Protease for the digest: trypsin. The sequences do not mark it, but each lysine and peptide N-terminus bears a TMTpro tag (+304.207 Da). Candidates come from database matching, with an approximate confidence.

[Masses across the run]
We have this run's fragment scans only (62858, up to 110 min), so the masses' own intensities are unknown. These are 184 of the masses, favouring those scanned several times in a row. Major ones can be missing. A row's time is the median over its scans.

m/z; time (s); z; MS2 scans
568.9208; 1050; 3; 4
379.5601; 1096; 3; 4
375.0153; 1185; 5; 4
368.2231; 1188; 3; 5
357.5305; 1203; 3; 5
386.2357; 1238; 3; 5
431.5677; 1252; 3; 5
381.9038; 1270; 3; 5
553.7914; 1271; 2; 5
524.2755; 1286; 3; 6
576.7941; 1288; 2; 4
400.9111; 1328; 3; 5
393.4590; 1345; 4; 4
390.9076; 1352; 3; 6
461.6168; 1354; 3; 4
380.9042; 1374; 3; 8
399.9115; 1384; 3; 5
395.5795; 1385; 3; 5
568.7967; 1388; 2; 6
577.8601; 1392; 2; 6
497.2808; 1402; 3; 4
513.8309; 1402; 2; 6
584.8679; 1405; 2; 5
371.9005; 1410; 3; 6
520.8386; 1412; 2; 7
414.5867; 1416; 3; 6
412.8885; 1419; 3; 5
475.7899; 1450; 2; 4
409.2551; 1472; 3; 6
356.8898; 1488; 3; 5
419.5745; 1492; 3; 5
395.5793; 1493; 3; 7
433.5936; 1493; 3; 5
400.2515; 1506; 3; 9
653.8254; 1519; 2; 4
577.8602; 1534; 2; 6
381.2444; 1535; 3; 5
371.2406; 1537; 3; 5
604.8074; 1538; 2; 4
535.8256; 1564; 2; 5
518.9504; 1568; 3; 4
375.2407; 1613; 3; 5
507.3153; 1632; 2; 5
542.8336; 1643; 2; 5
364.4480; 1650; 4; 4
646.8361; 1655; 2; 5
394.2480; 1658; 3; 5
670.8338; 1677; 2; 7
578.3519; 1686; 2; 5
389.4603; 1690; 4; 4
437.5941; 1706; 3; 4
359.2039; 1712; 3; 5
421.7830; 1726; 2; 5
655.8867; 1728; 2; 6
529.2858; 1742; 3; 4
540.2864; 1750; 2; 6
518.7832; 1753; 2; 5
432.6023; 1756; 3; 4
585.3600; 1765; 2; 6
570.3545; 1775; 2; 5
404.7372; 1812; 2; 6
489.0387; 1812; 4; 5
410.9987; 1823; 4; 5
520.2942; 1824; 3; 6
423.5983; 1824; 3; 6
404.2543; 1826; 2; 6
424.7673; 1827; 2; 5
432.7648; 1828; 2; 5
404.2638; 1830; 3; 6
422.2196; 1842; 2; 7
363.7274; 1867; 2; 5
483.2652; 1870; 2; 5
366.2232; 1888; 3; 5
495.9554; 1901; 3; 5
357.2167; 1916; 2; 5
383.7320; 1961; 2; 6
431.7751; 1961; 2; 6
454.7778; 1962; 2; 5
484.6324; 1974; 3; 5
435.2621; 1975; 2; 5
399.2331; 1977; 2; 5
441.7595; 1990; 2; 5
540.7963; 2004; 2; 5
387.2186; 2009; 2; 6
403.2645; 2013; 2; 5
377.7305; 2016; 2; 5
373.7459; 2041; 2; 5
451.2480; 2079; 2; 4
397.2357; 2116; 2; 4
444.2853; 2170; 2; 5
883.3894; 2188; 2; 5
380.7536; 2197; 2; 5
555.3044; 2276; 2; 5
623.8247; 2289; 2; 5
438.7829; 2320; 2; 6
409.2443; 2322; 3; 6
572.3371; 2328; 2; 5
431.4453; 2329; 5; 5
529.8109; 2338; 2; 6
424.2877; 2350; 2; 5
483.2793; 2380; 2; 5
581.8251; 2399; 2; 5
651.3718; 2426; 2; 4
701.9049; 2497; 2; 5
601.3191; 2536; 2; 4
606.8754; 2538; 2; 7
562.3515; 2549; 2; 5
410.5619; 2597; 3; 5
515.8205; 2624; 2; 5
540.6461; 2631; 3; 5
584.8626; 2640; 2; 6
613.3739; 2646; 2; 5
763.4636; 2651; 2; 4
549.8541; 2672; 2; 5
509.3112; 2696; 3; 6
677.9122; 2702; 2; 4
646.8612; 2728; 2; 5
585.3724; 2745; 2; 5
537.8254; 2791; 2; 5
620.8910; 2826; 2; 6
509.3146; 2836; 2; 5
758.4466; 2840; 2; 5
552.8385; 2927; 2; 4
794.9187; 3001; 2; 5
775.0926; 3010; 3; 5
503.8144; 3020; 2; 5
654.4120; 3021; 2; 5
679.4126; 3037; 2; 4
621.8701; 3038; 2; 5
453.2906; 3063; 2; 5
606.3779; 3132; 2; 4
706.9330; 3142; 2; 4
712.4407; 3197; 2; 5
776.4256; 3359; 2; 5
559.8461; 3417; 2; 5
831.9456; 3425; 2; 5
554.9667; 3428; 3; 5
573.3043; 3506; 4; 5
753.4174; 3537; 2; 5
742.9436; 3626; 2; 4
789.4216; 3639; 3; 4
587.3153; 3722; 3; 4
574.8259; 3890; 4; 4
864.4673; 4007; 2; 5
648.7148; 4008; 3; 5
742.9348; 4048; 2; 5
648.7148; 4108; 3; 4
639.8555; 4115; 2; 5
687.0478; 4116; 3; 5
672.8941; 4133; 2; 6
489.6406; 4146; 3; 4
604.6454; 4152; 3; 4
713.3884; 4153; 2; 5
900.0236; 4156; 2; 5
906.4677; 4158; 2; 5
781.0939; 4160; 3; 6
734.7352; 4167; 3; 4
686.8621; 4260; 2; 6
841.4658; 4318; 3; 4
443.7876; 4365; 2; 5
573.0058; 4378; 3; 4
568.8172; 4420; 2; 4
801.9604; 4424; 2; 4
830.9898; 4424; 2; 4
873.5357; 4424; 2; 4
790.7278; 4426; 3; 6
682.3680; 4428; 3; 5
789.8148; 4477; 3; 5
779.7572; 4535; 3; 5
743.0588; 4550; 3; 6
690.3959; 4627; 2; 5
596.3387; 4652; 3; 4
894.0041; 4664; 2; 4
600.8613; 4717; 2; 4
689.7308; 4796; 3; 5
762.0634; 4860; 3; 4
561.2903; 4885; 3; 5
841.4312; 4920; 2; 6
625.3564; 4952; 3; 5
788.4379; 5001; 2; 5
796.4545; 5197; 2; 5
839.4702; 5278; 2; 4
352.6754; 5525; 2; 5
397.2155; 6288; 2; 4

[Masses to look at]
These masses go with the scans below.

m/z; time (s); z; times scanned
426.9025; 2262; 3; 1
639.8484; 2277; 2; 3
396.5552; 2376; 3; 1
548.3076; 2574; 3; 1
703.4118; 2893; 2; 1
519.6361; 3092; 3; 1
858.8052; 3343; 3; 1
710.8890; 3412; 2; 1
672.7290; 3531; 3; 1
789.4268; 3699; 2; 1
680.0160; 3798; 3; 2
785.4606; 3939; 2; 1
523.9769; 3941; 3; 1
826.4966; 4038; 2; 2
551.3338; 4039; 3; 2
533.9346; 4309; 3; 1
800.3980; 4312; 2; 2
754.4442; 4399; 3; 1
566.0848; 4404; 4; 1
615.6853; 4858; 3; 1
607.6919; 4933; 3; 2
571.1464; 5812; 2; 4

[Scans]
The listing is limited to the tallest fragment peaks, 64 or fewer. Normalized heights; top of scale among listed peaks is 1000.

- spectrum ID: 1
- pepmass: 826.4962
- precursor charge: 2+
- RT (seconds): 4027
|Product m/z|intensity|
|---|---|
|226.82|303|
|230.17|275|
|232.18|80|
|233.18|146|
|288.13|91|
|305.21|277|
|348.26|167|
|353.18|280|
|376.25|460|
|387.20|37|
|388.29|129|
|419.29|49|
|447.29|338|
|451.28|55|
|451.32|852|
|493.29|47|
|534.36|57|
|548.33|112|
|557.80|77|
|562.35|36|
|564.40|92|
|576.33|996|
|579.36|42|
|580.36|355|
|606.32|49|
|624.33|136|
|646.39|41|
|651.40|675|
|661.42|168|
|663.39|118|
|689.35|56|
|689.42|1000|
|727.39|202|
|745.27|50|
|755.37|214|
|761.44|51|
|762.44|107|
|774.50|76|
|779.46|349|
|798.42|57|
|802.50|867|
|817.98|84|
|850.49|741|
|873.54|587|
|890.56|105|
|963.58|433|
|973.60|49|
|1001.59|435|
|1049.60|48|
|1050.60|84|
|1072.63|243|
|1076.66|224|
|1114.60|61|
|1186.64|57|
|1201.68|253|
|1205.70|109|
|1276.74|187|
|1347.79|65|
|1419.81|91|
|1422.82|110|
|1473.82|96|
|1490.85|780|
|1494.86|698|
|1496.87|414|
Proposed sequence: AAEIIAQAEK
Reliability: 0.99
Competing matches: nothing close
Interpreted peaks:
305.21	tag ion
348.26	a1
376.25	b1
419.29	a2
447.29	b2
451.32	y1
548.33	a3
562.35	y2-18
576.33	b3
580.36	y2
651.40	y3
661.42	a4
689.42	b4
761.44	y4-18
762.44	y4-17
774.50	a5
779.46	y4
802.50	b5
817.98	p-17^2
850.49	y5
873.54	b6
963.58	y6
973.60	a7
1001.59	b7
1072.63	b8
1076.66	y7
1201.68	b9
1205.70	y8
1276.74	y9

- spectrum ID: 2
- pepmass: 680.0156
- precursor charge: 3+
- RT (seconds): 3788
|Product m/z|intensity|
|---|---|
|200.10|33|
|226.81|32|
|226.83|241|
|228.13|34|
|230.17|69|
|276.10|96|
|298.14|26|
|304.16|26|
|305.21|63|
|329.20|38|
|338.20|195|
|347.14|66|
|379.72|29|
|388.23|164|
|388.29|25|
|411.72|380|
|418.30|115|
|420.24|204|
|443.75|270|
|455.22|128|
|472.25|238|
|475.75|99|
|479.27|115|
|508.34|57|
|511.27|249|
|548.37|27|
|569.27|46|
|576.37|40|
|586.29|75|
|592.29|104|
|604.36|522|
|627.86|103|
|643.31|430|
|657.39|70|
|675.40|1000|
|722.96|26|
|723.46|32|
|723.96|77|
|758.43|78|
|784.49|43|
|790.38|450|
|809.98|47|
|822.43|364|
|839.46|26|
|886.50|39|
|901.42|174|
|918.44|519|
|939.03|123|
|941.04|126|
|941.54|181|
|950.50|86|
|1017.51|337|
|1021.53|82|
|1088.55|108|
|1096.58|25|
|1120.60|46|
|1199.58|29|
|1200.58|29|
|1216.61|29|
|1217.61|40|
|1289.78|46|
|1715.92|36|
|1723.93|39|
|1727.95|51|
Proposed sequence: LGEAM(ox)QAVQFGNPAER
Reliability: 0.99
Competing matches: nothing close
Interpreted peaks:
200.10	internal QA
228.13	internal VQ
276.10	internal M(ox)Q
298.14	internal PAE
304.16	y2
305.21	tag ion
347.14	internal AM(ox)Q
418.30	b1
455.22	y4-17
472.25	y4
569.27	y5-17
576.37	a3
586.29	y5
604.36	b3
643.31	y6
657.39	b4-18
675.40	b4
758.43	b5-64
790.38	y7
822.43	b5
886.50	b6-64
901.42	y8-17
918.44	y8
950.50	b6
1017.51	y9
1021.53	b7
1088.55	y10
1120.60	b8
1199.58	y11-17
1200.58	y11-17 13C
1216.61	y11
1217.61	y11 13C

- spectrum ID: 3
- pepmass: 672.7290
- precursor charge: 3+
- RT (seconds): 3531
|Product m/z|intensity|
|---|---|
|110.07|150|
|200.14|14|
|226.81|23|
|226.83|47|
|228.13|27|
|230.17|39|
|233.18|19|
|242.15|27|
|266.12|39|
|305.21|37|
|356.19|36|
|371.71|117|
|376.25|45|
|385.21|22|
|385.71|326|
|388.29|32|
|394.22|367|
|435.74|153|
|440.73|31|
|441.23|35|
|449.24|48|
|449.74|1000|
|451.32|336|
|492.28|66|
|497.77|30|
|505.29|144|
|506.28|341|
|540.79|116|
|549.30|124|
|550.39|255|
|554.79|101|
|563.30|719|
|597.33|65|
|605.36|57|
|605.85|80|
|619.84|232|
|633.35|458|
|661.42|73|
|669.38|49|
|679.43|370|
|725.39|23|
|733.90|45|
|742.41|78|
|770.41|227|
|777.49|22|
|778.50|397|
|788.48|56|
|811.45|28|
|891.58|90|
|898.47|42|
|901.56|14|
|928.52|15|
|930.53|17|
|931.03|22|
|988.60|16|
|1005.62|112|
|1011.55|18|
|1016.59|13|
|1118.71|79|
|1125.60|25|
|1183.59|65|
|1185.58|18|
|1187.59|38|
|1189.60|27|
Proposed sequence: AEQHQLNIVEVK
Reliability: 0.99
Competing matches: nothing close
Interpreted peaks:
110.07	immonium H
200.14	internal LN-28
228.13	internal LN
242.15	internal QL
266.12	internal QH
305.21	tag ion
356.19	internal QLN
376.25	b1
385.71	b4^2
440.73	b5-18^2
441.23	b5-17^2
449.74	b5^2
451.32	y1
497.77	b6-17^2
505.29	b2
506.28	b6^2
550.39	y2
554.79	b7-17^2
563.30	b7^2
605.36	a3
619.84	b8^2
633.35	b3
661.42	y3-18
669.38	b9^2
679.43	y3
725.39	b10-17^2
733.90	b10^2
742.41	a4
770.41	b4
778.50	y4
891.58	y5
898.47	b5
988.60	y6-17
1005.62	y6
1011.55	b6
1118.71	y7
1125.60	b7

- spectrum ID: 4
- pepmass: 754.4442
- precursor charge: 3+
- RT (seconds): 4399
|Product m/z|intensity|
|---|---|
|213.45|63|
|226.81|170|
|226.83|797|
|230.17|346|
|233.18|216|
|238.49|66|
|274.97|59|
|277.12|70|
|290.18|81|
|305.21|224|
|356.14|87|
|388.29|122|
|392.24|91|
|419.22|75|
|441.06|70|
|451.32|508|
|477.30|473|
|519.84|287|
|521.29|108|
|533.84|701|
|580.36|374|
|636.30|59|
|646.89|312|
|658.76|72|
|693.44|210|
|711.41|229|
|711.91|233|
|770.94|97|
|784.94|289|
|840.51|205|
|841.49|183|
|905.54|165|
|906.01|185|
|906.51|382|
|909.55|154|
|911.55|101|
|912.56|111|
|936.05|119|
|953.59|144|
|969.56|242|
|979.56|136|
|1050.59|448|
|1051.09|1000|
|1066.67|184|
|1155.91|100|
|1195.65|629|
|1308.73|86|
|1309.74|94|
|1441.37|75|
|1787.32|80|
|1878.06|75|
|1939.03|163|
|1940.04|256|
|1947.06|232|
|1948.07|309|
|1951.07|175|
Proposed sequence: SEKLPEEFLEK
Reliability: 0.99
Competing matches: nothing close
Interpreted peaks:
277.12	internal EF
305.21	tag ion
356.14	internal PEE
392.24	b1
451.32	y1
477.30	b3^2
521.29	b2
533.84	b4^2
580.36	y2
646.89	b6^2
693.44	y3
711.41	b7^2
711.91	b7^2 13C
784.94	b8^2
840.51	y4
841.49	b9^2
906.01	b10^2
906.51	b10^2 13C
953.59	b3
969.56	y5
1066.67	b4
1195.65	y7
1308.73	y8
1309.74	y8 13C

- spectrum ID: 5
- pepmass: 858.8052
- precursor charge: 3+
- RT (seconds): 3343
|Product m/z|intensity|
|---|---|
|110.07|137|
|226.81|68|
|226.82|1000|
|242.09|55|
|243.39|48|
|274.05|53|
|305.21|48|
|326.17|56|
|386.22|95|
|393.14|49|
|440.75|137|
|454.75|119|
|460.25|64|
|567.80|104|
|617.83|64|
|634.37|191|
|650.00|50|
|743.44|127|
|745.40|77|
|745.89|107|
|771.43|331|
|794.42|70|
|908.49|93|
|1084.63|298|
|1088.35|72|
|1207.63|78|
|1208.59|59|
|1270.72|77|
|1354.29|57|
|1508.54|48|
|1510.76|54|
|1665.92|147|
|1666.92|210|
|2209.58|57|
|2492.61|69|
Proposed sequence: TVEHHPEVAGQPILLTSPTSR with an M+1 precursor
Reliability: 0.90
Competing matches: nothing close
Interpreted peaks:
110.07	immonium H
305.21	tag ion
326.17	internal PEV
386.22	b4^2
454.75	b5^2
460.25	y4
567.80	b7^2
634.37	b3
743.44	a4
745.40	b11^2
771.43	b4
908.49	b5
1084.63	y10
1665.92	y16
1666.92	y16 13C

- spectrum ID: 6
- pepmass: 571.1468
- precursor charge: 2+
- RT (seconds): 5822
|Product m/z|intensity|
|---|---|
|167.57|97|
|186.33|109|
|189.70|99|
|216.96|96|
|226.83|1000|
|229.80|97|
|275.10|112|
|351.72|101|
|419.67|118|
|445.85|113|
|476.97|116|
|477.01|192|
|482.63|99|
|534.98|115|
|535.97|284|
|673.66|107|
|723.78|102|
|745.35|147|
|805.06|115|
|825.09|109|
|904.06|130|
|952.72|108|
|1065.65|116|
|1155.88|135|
Proposed sequence: no confident match

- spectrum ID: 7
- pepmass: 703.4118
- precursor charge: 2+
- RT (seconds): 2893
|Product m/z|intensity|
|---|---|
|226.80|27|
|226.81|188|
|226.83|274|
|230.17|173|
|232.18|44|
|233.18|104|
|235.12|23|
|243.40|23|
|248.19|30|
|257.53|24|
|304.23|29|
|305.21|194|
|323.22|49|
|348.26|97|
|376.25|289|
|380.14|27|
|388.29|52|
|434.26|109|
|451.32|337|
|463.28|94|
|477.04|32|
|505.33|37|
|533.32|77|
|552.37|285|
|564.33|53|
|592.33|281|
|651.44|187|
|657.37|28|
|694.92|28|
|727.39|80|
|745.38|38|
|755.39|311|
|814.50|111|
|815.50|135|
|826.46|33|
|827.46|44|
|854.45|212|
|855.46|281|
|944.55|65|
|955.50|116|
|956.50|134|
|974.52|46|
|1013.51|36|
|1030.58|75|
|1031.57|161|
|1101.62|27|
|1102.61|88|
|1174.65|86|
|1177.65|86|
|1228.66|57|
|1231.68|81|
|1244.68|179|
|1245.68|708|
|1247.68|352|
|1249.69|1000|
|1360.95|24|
Proposed sequence: ASEYVTK
Reliability: 0.99
Competing matches: nothing close
Interpreted peaks:
305.21	tag ion
348.26	a1
376.25	b1
380.14	internal SEY
451.32	y1
463.28	b2
552.37	y2
564.33	a3
592.33	b3
651.44	y3
727.39	a4
755.39	b4
814.50	y4
826.46	a5
854.45	b5
955.50	b6
956.50	b6 13C
1030.58	y6

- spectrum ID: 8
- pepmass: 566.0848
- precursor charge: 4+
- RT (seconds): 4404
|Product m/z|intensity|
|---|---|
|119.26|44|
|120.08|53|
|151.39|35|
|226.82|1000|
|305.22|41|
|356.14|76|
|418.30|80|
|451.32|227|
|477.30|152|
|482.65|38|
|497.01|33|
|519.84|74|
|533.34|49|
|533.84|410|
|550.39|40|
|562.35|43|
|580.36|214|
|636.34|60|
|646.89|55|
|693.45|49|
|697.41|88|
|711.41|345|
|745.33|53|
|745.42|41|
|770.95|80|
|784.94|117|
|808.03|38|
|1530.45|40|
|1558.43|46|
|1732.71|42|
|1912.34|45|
The same neutral mass as scan 4, in a different charge state and at about the same time. The peaks in common include that scan's b3^2, b4^2, b6^2, b7^2, b8^2, y1, y2 and y3.
Proposed sequence: SEKLPEEFLEK
Reliability: 0.99
Competing matches: nothing close
Interpreted peaks:
120.08	immonium F
305.22	tag ion
356.14	internal PEE
451.32	y1
477.30	b3^2
533.84	b4^2
562.35	y2-18
580.36	y2
646.89	b6^2
693.45	y3
711.41	b7^2
784.94	b8^2

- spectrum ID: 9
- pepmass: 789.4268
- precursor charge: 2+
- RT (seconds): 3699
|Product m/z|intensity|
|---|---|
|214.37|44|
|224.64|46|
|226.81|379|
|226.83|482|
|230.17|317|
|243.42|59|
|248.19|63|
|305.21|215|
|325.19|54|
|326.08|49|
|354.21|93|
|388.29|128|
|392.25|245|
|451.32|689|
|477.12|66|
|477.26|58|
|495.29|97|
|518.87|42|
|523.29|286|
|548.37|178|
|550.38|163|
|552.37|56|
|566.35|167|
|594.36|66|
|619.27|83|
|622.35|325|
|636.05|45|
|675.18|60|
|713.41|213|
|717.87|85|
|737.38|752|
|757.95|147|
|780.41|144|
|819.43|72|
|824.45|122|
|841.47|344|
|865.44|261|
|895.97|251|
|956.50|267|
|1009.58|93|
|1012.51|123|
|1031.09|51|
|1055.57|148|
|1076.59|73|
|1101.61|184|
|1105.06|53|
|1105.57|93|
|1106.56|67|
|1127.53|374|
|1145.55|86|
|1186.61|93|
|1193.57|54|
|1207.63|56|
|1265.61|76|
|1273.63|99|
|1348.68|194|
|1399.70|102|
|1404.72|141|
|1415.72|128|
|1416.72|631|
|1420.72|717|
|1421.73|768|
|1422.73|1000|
Proposed sequence: SMVDQFDK
Reliability: 0.99
Competing matches: nothing close
Interpreted peaks:
305.21	tag ion
392.25	b1
451.32	y1
495.29	a2
523.29	b2
566.35	y2
594.36	a3
622.35	b3
713.41	y3
737.38	b4
780.41	p-18^2
824.45	y4-17
841.47	y4
865.44	b5
956.50	y5
1012.51	b6
1055.57	y6
1127.53	b7
1186.61	y7

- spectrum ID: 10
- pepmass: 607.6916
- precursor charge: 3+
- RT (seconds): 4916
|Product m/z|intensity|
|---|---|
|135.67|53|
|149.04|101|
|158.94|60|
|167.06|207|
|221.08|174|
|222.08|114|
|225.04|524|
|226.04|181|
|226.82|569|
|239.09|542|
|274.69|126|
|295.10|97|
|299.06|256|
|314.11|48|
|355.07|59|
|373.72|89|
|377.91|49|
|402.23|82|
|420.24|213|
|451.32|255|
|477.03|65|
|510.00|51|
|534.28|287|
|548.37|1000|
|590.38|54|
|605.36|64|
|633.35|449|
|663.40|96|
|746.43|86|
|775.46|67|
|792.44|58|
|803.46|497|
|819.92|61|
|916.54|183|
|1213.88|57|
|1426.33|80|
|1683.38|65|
Proposed sequence: N(deam)NVIGLLEDPK
Reliability: 0.98
Competing matches: nothing close
Interpreted peaks:
274.69	y2^2
420.24	b1
451.32	y1
534.28	b2
548.37	y2
605.36	a3
633.35	b3
663.40	y3
746.43	b4
775.46	a5
792.44	y4
803.46	b5
916.54	b6

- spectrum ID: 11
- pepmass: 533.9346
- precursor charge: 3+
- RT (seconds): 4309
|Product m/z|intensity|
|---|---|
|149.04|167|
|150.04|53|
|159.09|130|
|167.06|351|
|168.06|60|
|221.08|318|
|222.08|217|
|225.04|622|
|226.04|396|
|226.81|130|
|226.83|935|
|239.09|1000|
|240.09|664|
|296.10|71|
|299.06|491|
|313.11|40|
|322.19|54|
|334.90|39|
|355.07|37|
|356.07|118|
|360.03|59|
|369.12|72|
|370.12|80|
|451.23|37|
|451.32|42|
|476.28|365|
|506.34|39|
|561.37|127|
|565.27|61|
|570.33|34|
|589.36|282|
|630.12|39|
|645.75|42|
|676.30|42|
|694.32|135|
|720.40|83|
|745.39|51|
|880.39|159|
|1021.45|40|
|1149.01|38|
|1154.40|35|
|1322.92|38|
Proposed sequence: GNIMWENEFR
Reliability: 0.99
Competing matches: nothing close
Interpreted peaks:
159.09	immonium W
322.19	y2
451.23	y3
476.28	b2
561.37	a3
565.27	y4
589.36	b3
676.30	y5-18
694.32	y5
720.40	b4
880.39	y6

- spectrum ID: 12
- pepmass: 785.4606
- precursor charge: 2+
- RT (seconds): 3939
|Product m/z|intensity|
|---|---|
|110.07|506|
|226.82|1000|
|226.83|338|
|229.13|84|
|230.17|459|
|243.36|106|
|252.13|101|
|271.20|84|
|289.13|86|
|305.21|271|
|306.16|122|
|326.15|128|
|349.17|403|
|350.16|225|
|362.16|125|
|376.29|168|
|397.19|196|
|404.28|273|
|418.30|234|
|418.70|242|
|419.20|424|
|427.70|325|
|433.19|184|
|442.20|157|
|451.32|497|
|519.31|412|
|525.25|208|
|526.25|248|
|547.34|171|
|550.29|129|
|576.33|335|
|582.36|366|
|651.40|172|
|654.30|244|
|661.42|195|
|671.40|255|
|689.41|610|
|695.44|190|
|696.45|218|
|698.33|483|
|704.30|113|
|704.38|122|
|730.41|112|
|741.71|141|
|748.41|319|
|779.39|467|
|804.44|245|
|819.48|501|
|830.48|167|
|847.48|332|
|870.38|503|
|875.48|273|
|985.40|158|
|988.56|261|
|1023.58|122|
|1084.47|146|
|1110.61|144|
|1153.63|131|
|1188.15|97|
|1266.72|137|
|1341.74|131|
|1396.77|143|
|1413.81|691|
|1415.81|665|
Proposed sequence: LEQQ(deam)ALMK
Reliability: 0.50
Competing matches: LEQ(deam)QALMK, probability 0.30; something unlisted, probability 0.20
The peaks do not settle the modification site.
Interpreted peaks (best match):
305.21	tag ion
418.30	b1
451.32	y1
547.34	b2
582.36	y2
695.44	y3
804.44	b4
847.48	a5
875.48	b5
988.56	b6
1023.58	y6

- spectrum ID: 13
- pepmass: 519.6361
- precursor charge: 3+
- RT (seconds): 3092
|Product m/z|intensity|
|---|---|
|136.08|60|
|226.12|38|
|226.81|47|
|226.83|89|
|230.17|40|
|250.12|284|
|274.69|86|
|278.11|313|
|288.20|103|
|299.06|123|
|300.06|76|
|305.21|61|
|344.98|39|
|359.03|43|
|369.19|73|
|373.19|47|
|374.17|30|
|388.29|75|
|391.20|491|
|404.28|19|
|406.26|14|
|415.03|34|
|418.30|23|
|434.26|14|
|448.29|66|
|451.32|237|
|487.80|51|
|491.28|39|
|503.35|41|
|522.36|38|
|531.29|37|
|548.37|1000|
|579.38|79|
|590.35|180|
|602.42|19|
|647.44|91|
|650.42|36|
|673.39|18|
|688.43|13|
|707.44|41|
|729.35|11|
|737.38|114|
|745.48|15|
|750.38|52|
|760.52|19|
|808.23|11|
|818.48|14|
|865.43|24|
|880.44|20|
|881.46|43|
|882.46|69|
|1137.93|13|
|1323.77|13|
Proposed sequence: EGVM(ox)IGAGAK
Reliability: 0.99
Competing matches: nothing close
Interpreted peaks:
305.21	tag ion
406.26	a1
451.32	y1
491.28	b2
522.36	y2
579.38	y3
590.35	b3
650.42	y4
673.39	b4-64
707.44	y5
737.38	b4

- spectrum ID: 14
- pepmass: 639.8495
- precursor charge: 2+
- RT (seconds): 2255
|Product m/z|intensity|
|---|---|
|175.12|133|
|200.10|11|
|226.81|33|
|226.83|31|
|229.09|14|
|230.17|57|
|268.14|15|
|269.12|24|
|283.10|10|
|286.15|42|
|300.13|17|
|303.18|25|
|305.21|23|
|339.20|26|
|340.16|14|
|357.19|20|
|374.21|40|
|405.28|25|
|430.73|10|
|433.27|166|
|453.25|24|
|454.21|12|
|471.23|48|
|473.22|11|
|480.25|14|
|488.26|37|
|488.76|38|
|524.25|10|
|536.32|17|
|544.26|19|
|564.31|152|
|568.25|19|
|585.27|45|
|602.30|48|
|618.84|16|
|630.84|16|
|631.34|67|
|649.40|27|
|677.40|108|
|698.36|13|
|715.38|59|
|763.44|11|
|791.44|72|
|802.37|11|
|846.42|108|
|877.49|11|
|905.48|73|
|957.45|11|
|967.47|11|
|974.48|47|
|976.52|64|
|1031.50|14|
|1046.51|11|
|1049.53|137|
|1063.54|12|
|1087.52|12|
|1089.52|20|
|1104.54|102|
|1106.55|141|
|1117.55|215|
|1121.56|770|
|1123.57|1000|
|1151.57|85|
Proposed sequence: QMLNNAQR
Reliability: 0.99
Competing matches: nothing close
Interpreted peaks:
175.12	y1
286.15	y2-17
300.13	internal NNA
303.18	y2
305.21	tag ion
357.19	y3-17
374.21	y3
405.28	a1
433.27	b1
471.23	y4-17
473.22	internal MLNN
488.26	y4
536.32	a2
564.31	b2
585.27	y5-17
602.30	y5
630.84	p-18^2
631.34	p-17^2
649.40	a3
677.40	b3
698.36	y6-17
715.38	y6
763.44	a4
791.44	b4
846.42	y7
877.49	a5
905.48	b5
976.52	b6

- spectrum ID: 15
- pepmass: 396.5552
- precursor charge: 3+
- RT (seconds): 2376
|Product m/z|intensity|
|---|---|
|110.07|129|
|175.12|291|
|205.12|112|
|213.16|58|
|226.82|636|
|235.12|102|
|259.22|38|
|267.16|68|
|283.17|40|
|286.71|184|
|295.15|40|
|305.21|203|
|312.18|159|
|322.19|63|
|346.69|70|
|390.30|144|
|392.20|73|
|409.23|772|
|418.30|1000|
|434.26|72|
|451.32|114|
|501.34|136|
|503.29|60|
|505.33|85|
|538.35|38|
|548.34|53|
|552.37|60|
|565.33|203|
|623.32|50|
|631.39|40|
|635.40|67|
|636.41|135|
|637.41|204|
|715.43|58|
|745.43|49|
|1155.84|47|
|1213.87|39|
Proposed sequence: LM(ox)VDPHR
Reliability: 0.99
Competing matches: nothing close
Interpreted peaks:
110.07	immonium H
175.12	y1
205.12	y3^2
235.12	internal PH
295.15	y2-17
305.21	tag ion
312.18	y2
390.30	a1
392.20	y3-17
409.23	y3
418.30	b1
501.34	b2-64
565.33	b2
623.32	y5
636.41	a3
715.43	b4-64

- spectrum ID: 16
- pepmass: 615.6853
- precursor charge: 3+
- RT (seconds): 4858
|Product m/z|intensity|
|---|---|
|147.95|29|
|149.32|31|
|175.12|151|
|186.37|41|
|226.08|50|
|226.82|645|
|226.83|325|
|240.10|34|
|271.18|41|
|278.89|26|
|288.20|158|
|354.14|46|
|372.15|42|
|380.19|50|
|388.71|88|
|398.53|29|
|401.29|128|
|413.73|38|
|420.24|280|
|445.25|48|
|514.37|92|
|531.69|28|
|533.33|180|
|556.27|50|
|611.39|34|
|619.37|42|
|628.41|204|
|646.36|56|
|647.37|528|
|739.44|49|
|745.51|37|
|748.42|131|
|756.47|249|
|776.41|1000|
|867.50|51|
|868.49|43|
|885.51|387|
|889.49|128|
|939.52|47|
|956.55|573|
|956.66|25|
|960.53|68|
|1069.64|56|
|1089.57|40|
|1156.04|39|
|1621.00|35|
Proposed sequence: DLNELAEQNLILR
Reliability: 0.99
Competing matches: nothing close
Interpreted peaks:
175.12	y1
271.18	y2-17
288.20	y2
354.14	internal EQN-18
372.15	internal EQN
401.29	y3
420.24	b1
514.37	y4
533.33	b2
611.39	y5-17
619.37	a3
628.41	y5
647.37	b3
739.44	y6-17
748.42	a4
756.47	y6
776.41	b4
867.50	y7-18
868.49	y7-17
885.51	y7
889.49	b5
939.52	y8-17
956.55	y8
960.53	b6
1069.64	y9
1089.57	b7

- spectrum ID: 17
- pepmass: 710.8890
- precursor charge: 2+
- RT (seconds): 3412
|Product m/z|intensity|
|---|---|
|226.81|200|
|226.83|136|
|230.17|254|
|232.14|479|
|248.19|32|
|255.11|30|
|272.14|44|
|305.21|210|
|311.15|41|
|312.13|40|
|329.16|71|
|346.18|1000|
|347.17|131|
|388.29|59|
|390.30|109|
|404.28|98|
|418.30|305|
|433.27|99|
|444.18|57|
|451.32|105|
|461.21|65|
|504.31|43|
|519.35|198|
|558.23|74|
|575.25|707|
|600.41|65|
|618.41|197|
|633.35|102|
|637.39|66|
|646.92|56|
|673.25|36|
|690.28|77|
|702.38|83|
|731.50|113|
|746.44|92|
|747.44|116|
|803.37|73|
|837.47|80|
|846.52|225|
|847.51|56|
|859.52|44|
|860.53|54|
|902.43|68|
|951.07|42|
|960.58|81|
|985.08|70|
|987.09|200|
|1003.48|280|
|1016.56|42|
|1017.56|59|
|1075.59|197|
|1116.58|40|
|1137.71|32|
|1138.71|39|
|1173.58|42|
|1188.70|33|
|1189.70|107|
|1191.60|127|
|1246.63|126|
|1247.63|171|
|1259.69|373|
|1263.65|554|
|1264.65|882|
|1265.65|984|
Proposed sequence: ITVLDNDGNR
Reliability: 0.99
Competing matches: nothing close
Interpreted peaks:
272.14	y2-17
305.21	tag ion
329.16	y3-17
346.18	y3
390.30	a1
418.30	b1
444.18	y4-17
461.21	y4
519.35	b2
558.23	y5-17
575.25	y5
600.41	b3-18
618.41	b3
673.25	y6-17
690.28	y6
702.38	p-17^2
731.50	b4
803.37	y7
846.52	b5
902.43	y8
1003.48	y9
1075.59	b7
Probably co-isolated: QAEILKAEGEK (3+, m/z 710.10): y1 451.32, b2 504.31, b3 633.35, y3 637.39, b4 746.44, y5 837.47, b5 859.52

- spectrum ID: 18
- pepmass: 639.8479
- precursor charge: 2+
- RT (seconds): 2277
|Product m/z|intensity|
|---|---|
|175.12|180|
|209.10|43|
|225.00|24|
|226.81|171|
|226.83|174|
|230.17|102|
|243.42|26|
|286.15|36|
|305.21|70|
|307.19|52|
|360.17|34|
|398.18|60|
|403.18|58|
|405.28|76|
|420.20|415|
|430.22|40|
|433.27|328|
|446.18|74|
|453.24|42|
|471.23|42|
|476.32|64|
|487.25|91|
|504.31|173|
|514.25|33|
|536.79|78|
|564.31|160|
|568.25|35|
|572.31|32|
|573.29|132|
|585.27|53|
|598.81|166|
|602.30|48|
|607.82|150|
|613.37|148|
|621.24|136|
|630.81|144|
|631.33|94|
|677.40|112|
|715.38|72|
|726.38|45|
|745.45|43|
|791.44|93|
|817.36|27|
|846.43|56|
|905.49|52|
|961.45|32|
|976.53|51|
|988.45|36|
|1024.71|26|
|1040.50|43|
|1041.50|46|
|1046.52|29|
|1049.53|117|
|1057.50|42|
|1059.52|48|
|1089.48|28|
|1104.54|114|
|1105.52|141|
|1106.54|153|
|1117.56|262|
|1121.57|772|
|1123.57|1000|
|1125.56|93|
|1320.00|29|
Same precursor as scan 14 and at about the same time. Shared peaks include scan 14's b3, b4, b5, b6, y1, y5, y6 and y7.
Proposed sequence: QMLNNAQR
Reliability: 0.99
Competing matches: nothing close
Interpreted peaks:
175.12	y1
286.15	y2-17
305.21	tag ion
405.28	a1
433.27	b1
471.23	y4-17
564.31	b2
585.27	y5-17
602.30	y5
631.33	p-17^2
677.40	b3
715.38	y6
791.44	b4
846.43	y7
905.49	b5
976.53	b6

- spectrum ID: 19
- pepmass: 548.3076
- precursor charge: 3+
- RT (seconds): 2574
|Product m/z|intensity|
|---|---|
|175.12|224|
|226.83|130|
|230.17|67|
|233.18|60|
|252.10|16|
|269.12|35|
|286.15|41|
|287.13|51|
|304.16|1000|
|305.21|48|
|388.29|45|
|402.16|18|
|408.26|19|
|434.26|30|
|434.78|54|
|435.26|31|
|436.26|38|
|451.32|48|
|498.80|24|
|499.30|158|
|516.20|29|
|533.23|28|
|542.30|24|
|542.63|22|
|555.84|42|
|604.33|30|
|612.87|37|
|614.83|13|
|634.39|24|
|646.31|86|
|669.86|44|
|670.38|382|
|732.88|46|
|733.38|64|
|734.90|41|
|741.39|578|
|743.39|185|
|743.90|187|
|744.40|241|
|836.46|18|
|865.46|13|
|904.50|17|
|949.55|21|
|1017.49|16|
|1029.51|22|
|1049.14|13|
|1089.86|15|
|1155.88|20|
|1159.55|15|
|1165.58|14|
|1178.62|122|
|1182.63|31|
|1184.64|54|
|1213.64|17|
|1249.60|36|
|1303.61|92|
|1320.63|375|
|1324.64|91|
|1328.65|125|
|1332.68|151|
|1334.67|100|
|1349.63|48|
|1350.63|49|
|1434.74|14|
Proposed sequence: MKEINDER
Reliability: 0.99
Competing matches: nothing close
Interpreted peaks:
175.12	y1
286.15	y2-18
287.13	y2-17
304.16	y2
305.21	tag ion
402.16	y3-17
408.26	a1
434.78	b2^2
436.26	b1
499.30	b3^2
516.20	y4-17
533.23	y4
542.30	p-18^3
542.63	p-17^3
555.84	b4^2
604.33	y7^2
612.87	b5^2
646.31	y5
670.38	b6^2
734.90	b7^2

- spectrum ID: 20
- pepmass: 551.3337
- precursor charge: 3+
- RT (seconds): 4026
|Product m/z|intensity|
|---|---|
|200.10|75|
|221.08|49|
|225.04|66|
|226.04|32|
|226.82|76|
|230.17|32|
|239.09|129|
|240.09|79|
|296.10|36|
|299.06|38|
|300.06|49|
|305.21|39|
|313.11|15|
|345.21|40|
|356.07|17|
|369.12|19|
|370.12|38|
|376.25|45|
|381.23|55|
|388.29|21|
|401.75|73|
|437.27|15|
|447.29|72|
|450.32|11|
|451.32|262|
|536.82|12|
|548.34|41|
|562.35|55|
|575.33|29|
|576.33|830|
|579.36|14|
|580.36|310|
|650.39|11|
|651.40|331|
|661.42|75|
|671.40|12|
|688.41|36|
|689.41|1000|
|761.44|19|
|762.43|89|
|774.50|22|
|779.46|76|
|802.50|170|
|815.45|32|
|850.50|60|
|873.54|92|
The same neutral mass as scan 1, at another charge and at about the same time. Shared peaks include scan 1's b4, b5, b6, y1, y2, y3, y4 and y5.
Proposed sequence: AAEIIAQAEK
Reliability: 0.99
Competing matches: nothing close
Interpreted peaks:
200.10	internal AQ
305.21	tag ion
376.25	b1
381.23	y4-18^2
447.29	b2
451.32	y1
548.34	a3
562.35	y2-18
576.33	b3
580.36	y2
651.40	y3
661.42	a4
671.40	b4-18
689.41	b4
761.44	y4-18
762.43	y4-17
774.50	a5
779.46	y4
802.50	b5
850.50	y5
873.54	b6

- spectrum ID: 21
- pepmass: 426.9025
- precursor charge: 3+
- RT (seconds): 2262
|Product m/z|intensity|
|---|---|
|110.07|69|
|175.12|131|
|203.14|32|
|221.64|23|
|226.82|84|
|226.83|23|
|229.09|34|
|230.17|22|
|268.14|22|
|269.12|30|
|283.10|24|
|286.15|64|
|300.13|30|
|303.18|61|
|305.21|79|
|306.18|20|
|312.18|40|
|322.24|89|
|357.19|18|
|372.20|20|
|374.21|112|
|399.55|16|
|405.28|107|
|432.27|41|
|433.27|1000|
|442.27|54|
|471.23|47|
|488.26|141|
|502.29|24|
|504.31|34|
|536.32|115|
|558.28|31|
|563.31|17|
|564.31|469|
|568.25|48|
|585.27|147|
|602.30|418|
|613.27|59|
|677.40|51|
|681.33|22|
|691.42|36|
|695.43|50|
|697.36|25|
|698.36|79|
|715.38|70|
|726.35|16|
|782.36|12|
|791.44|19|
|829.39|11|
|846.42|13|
Same neutral mass as scan 14, in a different charge state and at about the same time. The peaks in common include that scan's b4, y1, y2, y3, y4, y5, y6 and y7.
Proposed sequence: QMLNNAQR
Reliability: 0.99
Competing matches: nothing close
Interpreted peaks:
175.12	y1
229.09	internal NN
286.15	y2-17
300.13	internal NNA
303.18	y2
305.21	tag ion
357.19	y3-17
374.21	y3
405.28	a1
433.27	b1
471.23	y4-17
488.26	y4
536.32	a2
564.31	b2
585.27	y5-17
602.30	y5
677.40	b3
698.36	y6-17
715.38	y6
791.44	b4
829.39	y7-17
846.42	y7

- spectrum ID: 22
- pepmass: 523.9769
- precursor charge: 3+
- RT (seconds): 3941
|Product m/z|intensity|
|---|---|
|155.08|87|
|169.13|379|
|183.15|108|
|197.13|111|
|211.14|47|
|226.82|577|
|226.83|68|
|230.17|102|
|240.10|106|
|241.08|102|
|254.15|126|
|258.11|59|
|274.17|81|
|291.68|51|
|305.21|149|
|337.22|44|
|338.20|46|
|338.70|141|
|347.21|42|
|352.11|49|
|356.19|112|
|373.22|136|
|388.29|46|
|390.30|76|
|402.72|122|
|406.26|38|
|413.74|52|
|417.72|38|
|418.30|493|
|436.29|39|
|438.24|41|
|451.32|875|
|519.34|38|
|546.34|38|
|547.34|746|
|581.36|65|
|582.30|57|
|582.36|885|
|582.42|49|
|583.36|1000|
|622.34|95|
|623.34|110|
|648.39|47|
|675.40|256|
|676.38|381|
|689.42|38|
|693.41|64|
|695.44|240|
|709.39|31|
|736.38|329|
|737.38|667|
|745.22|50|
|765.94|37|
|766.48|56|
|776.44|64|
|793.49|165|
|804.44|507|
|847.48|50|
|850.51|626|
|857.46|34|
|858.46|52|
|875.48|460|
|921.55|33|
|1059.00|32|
Proposed sequence: LEQ(deam)QALMK
Reliability: 0.80
Competing matches: LEQQ(deam)ALMK, probability 0.20
The peaks do not settle the modification site.
Interpreted peaks (best match):
258.11	internal Q(deam)Q
291.68	y2^2
305.21	tag ion
390.30	a1
418.30	b1
451.32	y1
519.34	a2
547.34	b2
582.36	y2
648.39	a3
676.38	b3
695.44	y3
766.48	y4
776.44	a4
804.44	b4
847.48	a5
857.46	b5-18
858.46	b5-17
875.48	b5

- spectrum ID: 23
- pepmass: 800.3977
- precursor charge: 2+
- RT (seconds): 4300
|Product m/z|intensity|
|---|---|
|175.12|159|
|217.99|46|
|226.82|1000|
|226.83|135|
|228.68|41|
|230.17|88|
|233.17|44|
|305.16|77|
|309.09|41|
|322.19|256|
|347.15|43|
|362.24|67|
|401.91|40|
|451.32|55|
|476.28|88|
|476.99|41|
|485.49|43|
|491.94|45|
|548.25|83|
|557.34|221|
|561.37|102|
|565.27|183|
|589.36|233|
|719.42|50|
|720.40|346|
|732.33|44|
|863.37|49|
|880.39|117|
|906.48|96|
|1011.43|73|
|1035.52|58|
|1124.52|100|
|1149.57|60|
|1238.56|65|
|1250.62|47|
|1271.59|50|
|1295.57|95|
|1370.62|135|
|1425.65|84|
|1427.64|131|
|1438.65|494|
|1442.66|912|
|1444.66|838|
The same neutral mass as scan 11, at another charge and at about the same time. Shared peaks include that scan's b2, b3, b4, y2, y4 and y6.
Proposed sequence: GNIMWENEFR
Reliability: 0.99
Competing matches: nothing close
Interpreted peaks:
175.12	y1
305.16	y2-17
322.19	y2
362.24	b1
476.28	b2
548.25	y4-17
561.37	a3
565.27	y4
589.36	b3
720.40	b4
863.37	y6-17
880.39	y6
906.48	b5
1011.43	y7
1035.52	b6
1124.52	y8
1149.57	b7
1238.56	y9

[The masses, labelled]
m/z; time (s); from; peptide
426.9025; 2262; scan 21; QMLNNAQR
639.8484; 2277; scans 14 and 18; QMLNNAQR
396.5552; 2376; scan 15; LM(ox)VDPHR
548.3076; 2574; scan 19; MKEINDER
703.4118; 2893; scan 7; ASEYVTK
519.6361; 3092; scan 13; EGVM(ox)IGAGAK
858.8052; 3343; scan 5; TVEHHPEVAGQPILLTSPTSR with an M+1 precursor
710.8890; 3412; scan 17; ITVLDNDGNR
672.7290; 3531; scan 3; AEQHQLNIVEVK
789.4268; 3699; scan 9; SMVDQFDK
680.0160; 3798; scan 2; LGEAM(ox)QAVQFGNPAER
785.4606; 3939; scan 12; LEQQ(deam)ALMK (site uncertain)
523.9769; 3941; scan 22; LEQ(deam)QALMK (site uncertain)
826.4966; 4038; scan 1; AAEIIAQAEK
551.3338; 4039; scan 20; AAEIIAQAEK
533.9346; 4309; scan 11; GNIMWENEFR
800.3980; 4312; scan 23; GNIMWENEFR
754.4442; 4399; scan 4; SEKLPEEFLEK
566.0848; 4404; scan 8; SEKLPEEFLEK
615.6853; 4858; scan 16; DLNELAEQNLILR
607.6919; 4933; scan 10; N(deam)NVIGLLEDPK
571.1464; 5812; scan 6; unknown